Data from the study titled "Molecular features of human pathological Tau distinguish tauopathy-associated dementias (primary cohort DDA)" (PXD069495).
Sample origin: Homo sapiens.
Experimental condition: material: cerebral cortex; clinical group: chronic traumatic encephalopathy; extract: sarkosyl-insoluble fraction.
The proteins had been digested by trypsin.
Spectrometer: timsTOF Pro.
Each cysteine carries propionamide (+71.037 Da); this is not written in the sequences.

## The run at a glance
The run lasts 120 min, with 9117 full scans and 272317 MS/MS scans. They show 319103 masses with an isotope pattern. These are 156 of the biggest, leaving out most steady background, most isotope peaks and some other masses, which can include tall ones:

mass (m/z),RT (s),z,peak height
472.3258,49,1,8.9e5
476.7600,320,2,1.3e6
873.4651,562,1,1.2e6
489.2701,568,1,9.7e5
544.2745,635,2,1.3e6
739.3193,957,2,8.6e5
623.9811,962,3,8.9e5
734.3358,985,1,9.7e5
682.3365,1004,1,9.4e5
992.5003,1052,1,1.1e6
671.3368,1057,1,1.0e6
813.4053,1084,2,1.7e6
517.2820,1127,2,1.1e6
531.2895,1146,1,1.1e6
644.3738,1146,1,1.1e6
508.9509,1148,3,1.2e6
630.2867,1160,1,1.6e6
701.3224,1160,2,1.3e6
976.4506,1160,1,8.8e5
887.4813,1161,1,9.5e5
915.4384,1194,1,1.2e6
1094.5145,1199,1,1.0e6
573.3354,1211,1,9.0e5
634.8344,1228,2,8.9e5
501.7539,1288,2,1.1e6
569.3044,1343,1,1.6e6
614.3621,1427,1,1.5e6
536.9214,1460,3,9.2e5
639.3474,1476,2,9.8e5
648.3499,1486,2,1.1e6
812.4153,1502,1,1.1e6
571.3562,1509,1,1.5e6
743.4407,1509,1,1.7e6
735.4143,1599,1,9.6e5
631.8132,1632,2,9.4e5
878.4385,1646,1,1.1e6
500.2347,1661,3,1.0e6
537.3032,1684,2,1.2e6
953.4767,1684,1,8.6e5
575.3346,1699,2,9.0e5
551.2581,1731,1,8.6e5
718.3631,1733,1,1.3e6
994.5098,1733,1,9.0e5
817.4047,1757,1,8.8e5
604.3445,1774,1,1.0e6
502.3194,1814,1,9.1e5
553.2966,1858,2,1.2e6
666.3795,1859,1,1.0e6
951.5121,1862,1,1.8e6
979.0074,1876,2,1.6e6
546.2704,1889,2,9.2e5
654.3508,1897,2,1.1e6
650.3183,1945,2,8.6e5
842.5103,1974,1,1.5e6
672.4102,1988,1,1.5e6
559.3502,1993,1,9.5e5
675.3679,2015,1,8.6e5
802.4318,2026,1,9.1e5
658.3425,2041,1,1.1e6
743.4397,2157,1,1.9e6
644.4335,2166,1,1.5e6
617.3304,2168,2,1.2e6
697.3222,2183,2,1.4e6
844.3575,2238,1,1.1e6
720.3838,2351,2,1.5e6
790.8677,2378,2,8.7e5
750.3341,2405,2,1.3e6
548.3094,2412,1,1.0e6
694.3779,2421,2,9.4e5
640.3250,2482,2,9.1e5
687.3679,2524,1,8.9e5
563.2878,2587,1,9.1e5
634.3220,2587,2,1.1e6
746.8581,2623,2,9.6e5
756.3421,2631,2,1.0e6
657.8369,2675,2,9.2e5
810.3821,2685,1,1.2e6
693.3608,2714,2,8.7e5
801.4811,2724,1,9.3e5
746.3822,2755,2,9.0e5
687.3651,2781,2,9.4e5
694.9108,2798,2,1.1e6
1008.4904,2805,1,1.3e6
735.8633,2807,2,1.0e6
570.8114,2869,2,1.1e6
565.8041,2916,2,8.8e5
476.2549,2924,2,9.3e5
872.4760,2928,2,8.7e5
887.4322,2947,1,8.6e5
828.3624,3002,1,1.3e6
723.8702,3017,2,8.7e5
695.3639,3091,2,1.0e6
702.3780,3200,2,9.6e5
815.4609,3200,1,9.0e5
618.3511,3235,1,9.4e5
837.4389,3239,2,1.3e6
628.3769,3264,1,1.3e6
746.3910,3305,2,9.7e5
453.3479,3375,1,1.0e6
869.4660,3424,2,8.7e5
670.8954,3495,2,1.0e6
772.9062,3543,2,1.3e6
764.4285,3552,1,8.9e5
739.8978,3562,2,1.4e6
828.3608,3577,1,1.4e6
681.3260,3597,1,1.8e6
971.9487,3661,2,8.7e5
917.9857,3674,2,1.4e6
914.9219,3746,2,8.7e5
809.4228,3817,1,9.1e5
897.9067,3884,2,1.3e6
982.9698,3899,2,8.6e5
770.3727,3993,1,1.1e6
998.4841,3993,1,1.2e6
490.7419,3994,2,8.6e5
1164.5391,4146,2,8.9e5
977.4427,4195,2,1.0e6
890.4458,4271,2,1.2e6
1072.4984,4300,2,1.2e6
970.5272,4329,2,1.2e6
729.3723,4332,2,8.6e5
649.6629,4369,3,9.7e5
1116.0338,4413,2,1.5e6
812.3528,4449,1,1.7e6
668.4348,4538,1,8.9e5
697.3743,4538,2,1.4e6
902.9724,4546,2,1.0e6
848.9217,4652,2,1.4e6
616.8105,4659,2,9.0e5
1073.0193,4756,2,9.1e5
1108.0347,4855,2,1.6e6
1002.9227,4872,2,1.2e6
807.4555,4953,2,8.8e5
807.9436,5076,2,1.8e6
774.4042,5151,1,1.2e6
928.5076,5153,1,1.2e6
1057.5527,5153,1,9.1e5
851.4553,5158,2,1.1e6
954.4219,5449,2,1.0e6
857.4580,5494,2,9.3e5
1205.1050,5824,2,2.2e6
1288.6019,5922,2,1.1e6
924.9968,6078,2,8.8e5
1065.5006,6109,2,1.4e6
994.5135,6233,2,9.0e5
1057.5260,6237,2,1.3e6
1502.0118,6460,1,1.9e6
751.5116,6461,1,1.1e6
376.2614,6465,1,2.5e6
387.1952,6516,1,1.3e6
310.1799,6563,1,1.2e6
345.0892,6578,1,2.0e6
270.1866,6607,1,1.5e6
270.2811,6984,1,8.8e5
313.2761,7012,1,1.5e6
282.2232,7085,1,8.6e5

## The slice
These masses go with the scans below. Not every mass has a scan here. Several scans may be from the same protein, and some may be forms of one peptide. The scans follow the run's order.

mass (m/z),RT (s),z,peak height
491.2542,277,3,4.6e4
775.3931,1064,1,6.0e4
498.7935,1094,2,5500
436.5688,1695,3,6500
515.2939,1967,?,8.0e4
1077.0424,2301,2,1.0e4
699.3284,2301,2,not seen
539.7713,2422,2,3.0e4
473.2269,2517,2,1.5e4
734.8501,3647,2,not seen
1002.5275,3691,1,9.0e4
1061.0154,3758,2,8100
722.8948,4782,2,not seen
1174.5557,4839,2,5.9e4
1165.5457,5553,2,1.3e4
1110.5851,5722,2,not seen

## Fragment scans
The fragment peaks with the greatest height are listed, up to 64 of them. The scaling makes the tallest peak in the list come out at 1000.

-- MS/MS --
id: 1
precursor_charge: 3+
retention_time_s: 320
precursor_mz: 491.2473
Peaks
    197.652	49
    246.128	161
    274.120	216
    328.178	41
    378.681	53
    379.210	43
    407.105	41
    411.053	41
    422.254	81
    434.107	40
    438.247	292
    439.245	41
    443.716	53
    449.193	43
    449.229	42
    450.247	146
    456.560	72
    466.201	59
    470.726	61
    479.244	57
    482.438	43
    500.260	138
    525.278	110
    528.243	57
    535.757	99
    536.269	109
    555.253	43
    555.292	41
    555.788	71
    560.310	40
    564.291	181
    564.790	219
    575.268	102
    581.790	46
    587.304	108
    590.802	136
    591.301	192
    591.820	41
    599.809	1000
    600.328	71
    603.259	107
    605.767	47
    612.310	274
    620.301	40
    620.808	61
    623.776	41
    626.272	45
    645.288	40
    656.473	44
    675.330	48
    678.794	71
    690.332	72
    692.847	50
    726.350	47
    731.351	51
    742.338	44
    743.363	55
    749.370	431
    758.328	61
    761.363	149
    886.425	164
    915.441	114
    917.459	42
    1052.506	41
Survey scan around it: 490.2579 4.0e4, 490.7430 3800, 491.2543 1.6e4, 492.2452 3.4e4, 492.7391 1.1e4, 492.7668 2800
Peak labels: a2 246.128, b2 274.120, int(GALH) 379.210, y4 438.247, y8++ 443.716, int(HHSS) 449.193, y9++ 500.260, y5 525.278, y11++ 564.291, y11++ isotope 564.790, y12-H2O++ 590.802, y12-NH3++ 591.301, y12++ 599.809, y6 612.310, y13++ 692.847, y7-H2O 731.351, y7 749.370, y8 886.425
Candidate: SWAGALHHSSPGHK
Posterior probability: 0.99
Source protein: MAP7 domain-containing protein 1 (MAP7D1, Q3KQU3)

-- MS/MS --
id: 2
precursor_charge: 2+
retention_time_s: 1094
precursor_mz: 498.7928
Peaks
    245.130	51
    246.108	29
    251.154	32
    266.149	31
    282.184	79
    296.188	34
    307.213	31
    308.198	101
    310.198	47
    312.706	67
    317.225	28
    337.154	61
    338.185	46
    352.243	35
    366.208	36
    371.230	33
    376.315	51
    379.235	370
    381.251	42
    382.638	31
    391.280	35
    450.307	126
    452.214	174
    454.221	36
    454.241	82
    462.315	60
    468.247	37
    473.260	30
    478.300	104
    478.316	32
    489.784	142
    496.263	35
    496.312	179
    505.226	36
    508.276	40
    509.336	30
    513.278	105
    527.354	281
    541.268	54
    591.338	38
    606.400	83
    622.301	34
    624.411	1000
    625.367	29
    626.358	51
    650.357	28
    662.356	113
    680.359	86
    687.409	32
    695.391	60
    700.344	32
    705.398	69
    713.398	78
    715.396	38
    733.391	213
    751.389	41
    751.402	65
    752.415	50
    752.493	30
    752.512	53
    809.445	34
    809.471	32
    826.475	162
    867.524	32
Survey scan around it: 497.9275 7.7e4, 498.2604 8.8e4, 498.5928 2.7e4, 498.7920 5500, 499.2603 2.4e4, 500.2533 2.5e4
Peak labels: int(PPL) 308.198, y6++ 312.706, int(PPLA) 379.235, int(PLAV) 381.251, b4-H2O 452.214, int(PPLAV) 478.300, prec-H2O++ 489.784, y5 527.354, y6 624.411, b6-H2O 662.356, b6 680.359, b7-H2O 733.391, b7 751.402, y7 752.512, y8 867.524
Candidate: EDKPPLAVK
Posterior probability: 0.99
Source protein: Plexin-D1 (PLXND1, Q9Y4D7)

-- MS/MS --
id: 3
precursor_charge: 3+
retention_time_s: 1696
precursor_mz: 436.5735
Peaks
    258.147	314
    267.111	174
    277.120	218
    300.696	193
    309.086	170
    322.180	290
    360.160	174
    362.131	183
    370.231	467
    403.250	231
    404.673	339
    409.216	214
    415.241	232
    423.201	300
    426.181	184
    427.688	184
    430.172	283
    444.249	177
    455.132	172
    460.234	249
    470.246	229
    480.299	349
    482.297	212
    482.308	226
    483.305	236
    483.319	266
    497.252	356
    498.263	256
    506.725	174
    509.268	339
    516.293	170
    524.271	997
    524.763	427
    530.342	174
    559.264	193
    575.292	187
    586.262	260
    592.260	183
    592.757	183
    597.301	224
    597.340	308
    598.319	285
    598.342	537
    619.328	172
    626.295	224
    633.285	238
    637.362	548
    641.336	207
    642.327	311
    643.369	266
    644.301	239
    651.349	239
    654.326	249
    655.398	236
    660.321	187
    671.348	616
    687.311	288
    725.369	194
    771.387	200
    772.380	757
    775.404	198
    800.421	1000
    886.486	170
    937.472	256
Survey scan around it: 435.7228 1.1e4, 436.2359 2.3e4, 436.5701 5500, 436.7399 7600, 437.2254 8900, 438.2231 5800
Peak labels: y2-H2O 258.147, int(EHY) 430.172, y7-H2O++ 460.234, y4 524.271, y8-H2O++ 524.763, y5 637.362, b5-NH3 654.326, b5 671.348, y6 800.421, y7 937.472
Candidate: LKEHYLTFEK
Posterior probability: 0.90
Source protein: PH and SEC7 domain-containing protein 2 (PSD2, Q9BQI7)

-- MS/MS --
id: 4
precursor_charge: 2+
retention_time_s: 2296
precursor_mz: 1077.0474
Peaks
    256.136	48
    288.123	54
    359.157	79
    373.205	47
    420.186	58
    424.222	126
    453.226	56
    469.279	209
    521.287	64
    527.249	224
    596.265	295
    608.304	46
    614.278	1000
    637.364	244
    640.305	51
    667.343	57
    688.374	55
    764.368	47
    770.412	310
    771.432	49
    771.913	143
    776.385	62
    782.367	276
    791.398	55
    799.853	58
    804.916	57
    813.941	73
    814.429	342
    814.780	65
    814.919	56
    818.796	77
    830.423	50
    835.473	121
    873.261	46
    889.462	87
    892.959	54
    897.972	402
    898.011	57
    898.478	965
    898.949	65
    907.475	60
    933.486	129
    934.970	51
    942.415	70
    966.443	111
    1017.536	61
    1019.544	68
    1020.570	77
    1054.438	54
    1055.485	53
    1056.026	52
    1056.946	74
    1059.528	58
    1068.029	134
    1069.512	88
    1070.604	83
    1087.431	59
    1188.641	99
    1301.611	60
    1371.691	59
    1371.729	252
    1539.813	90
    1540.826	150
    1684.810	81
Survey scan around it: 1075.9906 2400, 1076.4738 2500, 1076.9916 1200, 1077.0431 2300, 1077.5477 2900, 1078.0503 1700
Peak labels: b3 288.123, b4 359.157, int(PASPA) 424.222, y4 469.279, b6 527.249, b7-H2O 596.265, b7 614.278, y6 637.364, b9-H2O 764.368, y16++ 770.412, b9 782.367, y17-H2O++ 804.916, y17++ 813.941, y8 835.473, y19-NH3++ 889.462, y19++ 897.972, y20++ 933.486, b11 966.443, y10 1019.544, prec-H2O++ 1068.029, y14 1371.729, y16 1539.813, y16 isotope 1540.826, b19 1684.810
Candidate: ESAAPASPAPSPAPSPTPAPPQK
Posterior probability: 0.90
Source protein: MAP7 domain-containing protein 1 (MAP7D1, Q3KQU3)

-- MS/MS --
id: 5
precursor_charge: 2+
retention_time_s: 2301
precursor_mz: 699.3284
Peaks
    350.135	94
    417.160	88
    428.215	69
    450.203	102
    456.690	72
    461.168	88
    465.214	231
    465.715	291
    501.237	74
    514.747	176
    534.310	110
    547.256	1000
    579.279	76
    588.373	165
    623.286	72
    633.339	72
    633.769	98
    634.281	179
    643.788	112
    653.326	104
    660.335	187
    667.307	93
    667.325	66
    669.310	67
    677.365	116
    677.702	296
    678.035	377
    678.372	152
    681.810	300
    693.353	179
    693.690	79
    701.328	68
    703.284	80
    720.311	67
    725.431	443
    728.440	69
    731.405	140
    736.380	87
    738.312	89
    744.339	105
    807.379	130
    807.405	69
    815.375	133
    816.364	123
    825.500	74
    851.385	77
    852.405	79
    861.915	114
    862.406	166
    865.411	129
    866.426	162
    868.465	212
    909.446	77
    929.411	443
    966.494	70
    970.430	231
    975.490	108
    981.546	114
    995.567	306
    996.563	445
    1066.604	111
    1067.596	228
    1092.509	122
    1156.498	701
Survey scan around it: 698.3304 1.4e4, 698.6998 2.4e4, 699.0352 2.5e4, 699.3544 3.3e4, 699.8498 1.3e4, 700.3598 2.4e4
Peak labels: int(GEY) 350.135, b4 428.215, y3 450.203, y4 547.256, y10-H2O++ 633.769, y10-NH3++ 634.281, y5 660.335, prec-CH4SO++ 667.325, b6-H2O 720.311, b6 738.312, y6 807.379, b7 851.385, y7 970.430, y9-CH4SO 1092.509, y9 1156.498
Candidate: IQGEYM[Oxidation]IPCEK
Posterior probability: 0.99
Source protein: Cathepsin D (CTSD, P07339)

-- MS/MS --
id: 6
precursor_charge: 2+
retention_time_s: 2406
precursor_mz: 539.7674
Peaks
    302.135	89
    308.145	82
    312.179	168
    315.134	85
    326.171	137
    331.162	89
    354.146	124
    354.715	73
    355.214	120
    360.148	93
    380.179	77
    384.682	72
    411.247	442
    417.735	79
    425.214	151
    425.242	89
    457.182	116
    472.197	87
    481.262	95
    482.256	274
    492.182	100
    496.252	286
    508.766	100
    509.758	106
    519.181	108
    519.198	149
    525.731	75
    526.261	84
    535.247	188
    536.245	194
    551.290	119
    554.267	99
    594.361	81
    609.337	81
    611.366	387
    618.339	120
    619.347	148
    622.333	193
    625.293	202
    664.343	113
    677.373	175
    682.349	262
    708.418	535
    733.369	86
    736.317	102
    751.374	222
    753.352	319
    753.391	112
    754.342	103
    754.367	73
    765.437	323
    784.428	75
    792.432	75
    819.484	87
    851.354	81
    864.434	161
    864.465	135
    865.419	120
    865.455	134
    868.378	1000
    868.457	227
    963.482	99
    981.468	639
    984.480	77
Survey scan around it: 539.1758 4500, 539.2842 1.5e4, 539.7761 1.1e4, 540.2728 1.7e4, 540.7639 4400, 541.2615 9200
Peak labels: b3 326.171, y3 425.214, y4 496.252, y5 625.293, y6 753.352, y7-NH3 851.354, y7 868.378, y8 981.468
Candidate: PLDQEAYSR
Posterior probability: 0.99
Source protein: Long-chain fatty acid transport protein 4 (SLC27A4, Q6P1M0)

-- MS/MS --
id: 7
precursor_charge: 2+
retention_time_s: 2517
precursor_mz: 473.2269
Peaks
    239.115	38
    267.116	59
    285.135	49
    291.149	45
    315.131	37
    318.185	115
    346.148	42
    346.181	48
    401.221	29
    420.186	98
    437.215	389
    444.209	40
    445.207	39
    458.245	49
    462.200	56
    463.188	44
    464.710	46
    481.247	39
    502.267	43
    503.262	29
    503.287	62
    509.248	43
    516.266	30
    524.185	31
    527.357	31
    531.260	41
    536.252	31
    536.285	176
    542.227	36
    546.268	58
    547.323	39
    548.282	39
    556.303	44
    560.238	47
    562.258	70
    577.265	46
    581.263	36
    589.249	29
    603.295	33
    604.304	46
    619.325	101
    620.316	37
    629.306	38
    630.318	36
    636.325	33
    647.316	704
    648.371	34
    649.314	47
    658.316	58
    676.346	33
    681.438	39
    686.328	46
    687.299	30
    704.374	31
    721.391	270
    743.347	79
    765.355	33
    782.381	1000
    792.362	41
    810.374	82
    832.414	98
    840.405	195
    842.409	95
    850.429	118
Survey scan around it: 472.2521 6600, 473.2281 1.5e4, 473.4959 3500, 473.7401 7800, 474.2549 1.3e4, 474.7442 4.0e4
Peak labels: y3-NH3 420.186, y3 437.215, int(T[Dehydrated]VFD) 445.207, prec-NH3++ 464.710, a4 481.247, b4 509.248, y4 536.285, y5 619.325, y6-NH3 765.355, y6 782.381
Candidate: YYT[Dehydrated]VFDR
Posterior probability: 0.90
Source protein: Cathepsin D (CTSD, P07339)

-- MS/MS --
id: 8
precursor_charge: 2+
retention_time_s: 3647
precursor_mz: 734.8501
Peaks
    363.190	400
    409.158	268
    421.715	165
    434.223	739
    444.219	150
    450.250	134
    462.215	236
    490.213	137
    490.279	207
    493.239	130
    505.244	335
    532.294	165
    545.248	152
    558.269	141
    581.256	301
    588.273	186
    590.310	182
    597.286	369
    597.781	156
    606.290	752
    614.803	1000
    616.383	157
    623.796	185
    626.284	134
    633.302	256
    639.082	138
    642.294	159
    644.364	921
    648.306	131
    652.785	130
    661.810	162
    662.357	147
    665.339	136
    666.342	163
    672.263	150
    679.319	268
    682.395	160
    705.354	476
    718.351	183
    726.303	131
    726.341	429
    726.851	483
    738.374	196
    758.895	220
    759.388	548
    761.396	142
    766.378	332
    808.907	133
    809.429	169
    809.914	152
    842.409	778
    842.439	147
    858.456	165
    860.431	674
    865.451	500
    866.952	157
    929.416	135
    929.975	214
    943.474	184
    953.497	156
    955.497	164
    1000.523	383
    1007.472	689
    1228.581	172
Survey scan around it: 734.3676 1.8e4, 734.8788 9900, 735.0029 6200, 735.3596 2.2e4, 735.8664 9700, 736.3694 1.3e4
Peak labels: y3 363.190, y8-H2O++ 421.715, y4 434.223, b4 462.215, b5-CH4SO 545.248, y10-H2O++ 588.273, y10++ 597.286, y11-H2O++ 623.796, y6 644.364, y12-NH3++ 652.785, prec-NH3++ 726.341, y7 759.388, y8-H2O 842.439, y8 860.431, y9-CH4SO 943.474, y9 1007.472
Candidate: FGAWM[Oxidation]TDPLASEK
Posterior probability: 0.99
Source protein: Noelin-3 (OLFM3, Q96PB7)

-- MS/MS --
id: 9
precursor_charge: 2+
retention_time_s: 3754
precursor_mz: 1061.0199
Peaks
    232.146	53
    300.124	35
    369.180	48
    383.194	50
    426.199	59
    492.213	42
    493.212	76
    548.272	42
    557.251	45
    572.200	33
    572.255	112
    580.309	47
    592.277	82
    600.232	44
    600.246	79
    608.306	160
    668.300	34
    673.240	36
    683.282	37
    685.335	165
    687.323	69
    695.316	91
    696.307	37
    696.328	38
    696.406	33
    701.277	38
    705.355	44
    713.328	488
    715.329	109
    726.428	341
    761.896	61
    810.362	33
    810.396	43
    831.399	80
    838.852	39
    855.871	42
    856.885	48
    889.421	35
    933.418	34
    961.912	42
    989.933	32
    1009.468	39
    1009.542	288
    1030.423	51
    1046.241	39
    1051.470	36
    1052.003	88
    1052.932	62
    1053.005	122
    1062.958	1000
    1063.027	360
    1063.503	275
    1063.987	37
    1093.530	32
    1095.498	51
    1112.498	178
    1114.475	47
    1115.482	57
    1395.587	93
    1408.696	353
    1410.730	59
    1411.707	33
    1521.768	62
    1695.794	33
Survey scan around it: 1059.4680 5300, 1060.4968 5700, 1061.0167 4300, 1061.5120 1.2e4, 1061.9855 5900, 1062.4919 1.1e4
Peak labels: int(PDGV) 369.180, b5 426.199, b6 600.246, int(PCQPGE) 683.282, a7 685.335, b7-H2O 695.316, b7 713.328, y7 726.428, b8 810.396, y10 1009.542, prec-H2O++ 1052.003, b10 1112.498, b13 1395.587, y13 1408.696, y14 1521.768
Candidate: GPDGVCIPCQPGEPGQLVGR
Posterior probability: 0.85
Lower-ranked matches: PGDGVCIPCQPGEPGQLVGR (0.05)
The order of two neighbouring residues is in doubt.
Source protein: Long-chain fatty acid transport protein 4 (SLC27A4, Q6P1M0)

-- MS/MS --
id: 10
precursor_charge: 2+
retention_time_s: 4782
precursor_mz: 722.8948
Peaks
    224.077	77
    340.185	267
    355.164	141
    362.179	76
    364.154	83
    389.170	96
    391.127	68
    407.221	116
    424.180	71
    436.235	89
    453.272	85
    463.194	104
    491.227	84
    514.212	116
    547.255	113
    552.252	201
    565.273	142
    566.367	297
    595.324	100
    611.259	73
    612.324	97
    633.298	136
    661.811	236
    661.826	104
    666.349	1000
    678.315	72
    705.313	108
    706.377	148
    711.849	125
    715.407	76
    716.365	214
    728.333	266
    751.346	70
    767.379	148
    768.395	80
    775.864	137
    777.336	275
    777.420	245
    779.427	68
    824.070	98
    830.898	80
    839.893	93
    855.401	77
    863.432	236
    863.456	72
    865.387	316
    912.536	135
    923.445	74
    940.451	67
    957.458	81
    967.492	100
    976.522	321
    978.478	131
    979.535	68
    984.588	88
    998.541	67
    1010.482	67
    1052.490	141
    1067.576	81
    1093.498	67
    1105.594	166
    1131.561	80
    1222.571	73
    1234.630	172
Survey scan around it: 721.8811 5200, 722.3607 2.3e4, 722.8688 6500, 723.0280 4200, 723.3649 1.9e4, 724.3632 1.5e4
Peak labels: b3 340.185, y13++ 666.349, y6 706.377, y7 777.420, b10 957.458, y11 1105.594, y12 1234.630
Candidate: IPEGASLAMSLIDK
Posterior probability: 0.90
Source protein: Plexin-D1 (PLXND1, Q9Y4D7)

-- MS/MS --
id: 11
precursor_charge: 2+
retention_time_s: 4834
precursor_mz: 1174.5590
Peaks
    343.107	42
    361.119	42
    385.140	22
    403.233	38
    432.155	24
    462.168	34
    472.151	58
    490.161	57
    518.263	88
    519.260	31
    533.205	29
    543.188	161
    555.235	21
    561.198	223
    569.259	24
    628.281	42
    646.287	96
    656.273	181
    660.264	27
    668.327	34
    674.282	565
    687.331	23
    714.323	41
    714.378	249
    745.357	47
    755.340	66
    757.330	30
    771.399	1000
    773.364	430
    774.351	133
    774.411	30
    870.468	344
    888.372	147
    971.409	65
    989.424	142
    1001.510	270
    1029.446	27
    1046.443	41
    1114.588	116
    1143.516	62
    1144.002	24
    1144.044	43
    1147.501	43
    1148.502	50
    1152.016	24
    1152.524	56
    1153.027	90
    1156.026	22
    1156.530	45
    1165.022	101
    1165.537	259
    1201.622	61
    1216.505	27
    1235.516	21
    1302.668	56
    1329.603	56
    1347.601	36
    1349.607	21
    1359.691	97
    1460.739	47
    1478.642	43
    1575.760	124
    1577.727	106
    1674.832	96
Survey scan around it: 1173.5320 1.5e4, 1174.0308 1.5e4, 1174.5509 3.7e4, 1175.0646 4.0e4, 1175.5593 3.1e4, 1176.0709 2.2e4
Peak labels: b3-H2O 343.107, b3 361.119, y3 403.233, int(GCEA) 432.155, a4 462.168, b4-H2O 472.151, b4 490.161, y4 518.263, a5 533.205, b5-H2O 543.188, b5 561.198, a6 646.287, b6-H2O 656.273, b6 674.282, y6 714.378, a7 745.357, b7-H2O 755.340, y7 771.399, b7 773.364, y8 870.468, b8 888.372, b9-H2O 971.409, b9 989.424, y9 1001.510, b10 1046.443, y10 1114.588, b11 1147.501, b11 isotope 1148.502, prec-H2O++ 1165.537, y11 1201.622, b12-H2O 1216.505, y12 1302.668, b13-H2O 1329.603, b13 1347.601, y13 1359.691, y14 1460.739, b14 1478.642, y15 1575.760, b15 1577.727, y16 1674.832
Candidate: EGCEAIVDTGTSLMVGPVDEVR
Posterior probability: 0.99
Source protein: Cathepsin D (CTSD, P07339)

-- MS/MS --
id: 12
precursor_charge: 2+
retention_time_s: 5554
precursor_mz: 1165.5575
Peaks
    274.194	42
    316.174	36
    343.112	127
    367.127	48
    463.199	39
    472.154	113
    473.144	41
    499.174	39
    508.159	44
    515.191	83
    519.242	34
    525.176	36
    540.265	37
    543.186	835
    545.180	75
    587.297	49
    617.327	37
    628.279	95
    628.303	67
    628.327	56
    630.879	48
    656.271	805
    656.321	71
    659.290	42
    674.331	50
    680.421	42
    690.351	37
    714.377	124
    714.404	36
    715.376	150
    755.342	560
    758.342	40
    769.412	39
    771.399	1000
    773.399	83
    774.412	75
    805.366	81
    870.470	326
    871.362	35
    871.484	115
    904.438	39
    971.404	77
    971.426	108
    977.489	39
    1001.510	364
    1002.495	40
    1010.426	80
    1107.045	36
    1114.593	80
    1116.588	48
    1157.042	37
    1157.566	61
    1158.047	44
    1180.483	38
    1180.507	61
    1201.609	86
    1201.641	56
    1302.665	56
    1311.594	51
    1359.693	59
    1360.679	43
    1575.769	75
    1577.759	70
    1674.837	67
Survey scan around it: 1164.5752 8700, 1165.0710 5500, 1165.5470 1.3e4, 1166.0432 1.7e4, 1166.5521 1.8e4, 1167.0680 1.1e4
Relative to scan 11, the neutral mass is about 18.00 Da lighter. Shared peaks include scan 11's y8, y9, y10, y11, y12, y13, y15 and y16. Moved by the same mass: that scan's b3 to 343.112, b4 to 472.154, b5 to 543.186, b6 to 656.271, b9 to 971.404.
Peak labels: b3 343.112, b4 472.154, a5 515.191, b5-H2O 525.176, int(PVDEV) 540.265, b5 543.186, y5 617.327, a6 628.279, b6 656.271, y6 714.377, b7 755.342, y7 771.399, y8 870.470, b9 971.404, y9 1001.510, b10-H2O 1010.426, y10 1114.593, prec-NH3++ 1157.042, y11 1201.609, y12 1302.665, b13-H2O 1311.594, y13 1359.693, y15 1575.769, y16 1674.837
Candidate: [Glu->pyro-Glu]-EGCEAIVDTGTSLMVGPVDEVR
Posterior probability: 0.75
Source protein: Cathepsin D (CTSD, P07339), if the peptide is right

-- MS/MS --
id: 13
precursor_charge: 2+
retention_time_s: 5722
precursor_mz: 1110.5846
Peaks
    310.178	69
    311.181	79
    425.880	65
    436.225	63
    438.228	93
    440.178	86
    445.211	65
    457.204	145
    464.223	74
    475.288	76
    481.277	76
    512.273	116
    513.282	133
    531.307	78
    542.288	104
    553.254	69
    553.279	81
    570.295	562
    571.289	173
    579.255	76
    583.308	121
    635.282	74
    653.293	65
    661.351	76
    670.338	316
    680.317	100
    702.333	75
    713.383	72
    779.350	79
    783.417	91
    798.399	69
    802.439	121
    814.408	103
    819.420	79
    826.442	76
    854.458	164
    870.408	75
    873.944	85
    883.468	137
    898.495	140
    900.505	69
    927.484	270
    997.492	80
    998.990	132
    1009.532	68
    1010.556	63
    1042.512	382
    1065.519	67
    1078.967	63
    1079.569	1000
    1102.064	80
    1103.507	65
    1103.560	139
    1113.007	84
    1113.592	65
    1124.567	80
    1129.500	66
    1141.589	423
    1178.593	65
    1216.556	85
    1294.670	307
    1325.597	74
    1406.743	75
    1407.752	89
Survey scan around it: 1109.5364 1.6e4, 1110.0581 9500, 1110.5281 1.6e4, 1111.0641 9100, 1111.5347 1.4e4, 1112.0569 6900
Peak labels: y2 310.178, b5-H2O 438.228, y4 512.273, a6 542.288, b6-NH3 553.254, b6 570.295, y5 583.308, y6 670.338, y7 783.417, b8 814.408, y8 854.458, y16-H2O++ 873.944, b9 927.484, y19++ 997.492, b10 1042.512, y10 1079.569, prec-NH3++ 1102.064, a11 1113.592, b11-NH3 1124.567, b11 1141.589, y13 1406.743, y13 isotope 1407.752
Candidate: ILDGGNPFLDVPQALSATTYK
Posterior probability: 0.99
Source protein: PH and SEC7 domain-containing protein 2 (PSD2, Q9BQI7)

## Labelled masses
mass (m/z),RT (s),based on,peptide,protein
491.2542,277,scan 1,SWAGALHHSSPGHK,MAP7D1
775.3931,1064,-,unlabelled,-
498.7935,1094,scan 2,EDKPPLAVK,PLXND1
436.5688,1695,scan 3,LKEHYLTFEK,PSD2
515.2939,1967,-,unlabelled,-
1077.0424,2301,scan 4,ESAAPASPAPSPAPSPTPAPPQK,MAP7D1
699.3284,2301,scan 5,IQGEYM[Oxidation]IPCEK,CTSD
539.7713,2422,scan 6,PLDQEAYSR,SLC27A4
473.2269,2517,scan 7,YYT[Dehydrated]VFDR,CTSD
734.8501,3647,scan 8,FGAWM[Oxidation]TDPLASEK,OLFM3
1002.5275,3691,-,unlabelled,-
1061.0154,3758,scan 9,GPDGVCIPCQPGEPGQLVGR,SLC27A4
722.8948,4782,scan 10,IPEGASLAMSLIDK,PLXND1
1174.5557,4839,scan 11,EGCEAIVDTGTSLMVGPVDEVR,CTSD
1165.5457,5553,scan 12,[Glu->pyro-Glu]-EGCEAIVDTGTSLMVGPVDEVR (uncertain),"CTSD, if the peptide is right"
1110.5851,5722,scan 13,ILDGGNPFLDVPQALSATTYK,PSD2

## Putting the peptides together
- Scans 1 and 4: 2 peptides of MAP7 domain-containing protein 1 (MAP7D1, Q3KQU3). These scans cover residues 232-245 and 538-560 of its 841 residues.
- Scans 2 and 10: 2 peptides of Plexin-D1 (PLXND1, Q9Y4D7). These scans cover residues 1644-1657 and 1730-1738 of its 1925 residues.
- Scans 3 and 13: 2 peptides of PH and SEC7 domain-containing protein 2 (PSD2, Q9BQI7). These scans cover residues 495-515 and 696-705 of its 771 residues.
- Scans 5, 7 and 11: 3 peptides of Cathepsin D (CTSD, P07339). These scans cover residues 288-309, 321-331 and 393-399 of its 412 residues. Scan 12 may belong here too.
- Scans 6 and 9: 2 peptides of Long-chain fatty acid transport protein 4 (SLC27A4, Q6P1M0). These scans cover residues 431-450 and 627-635 of its 643 residues.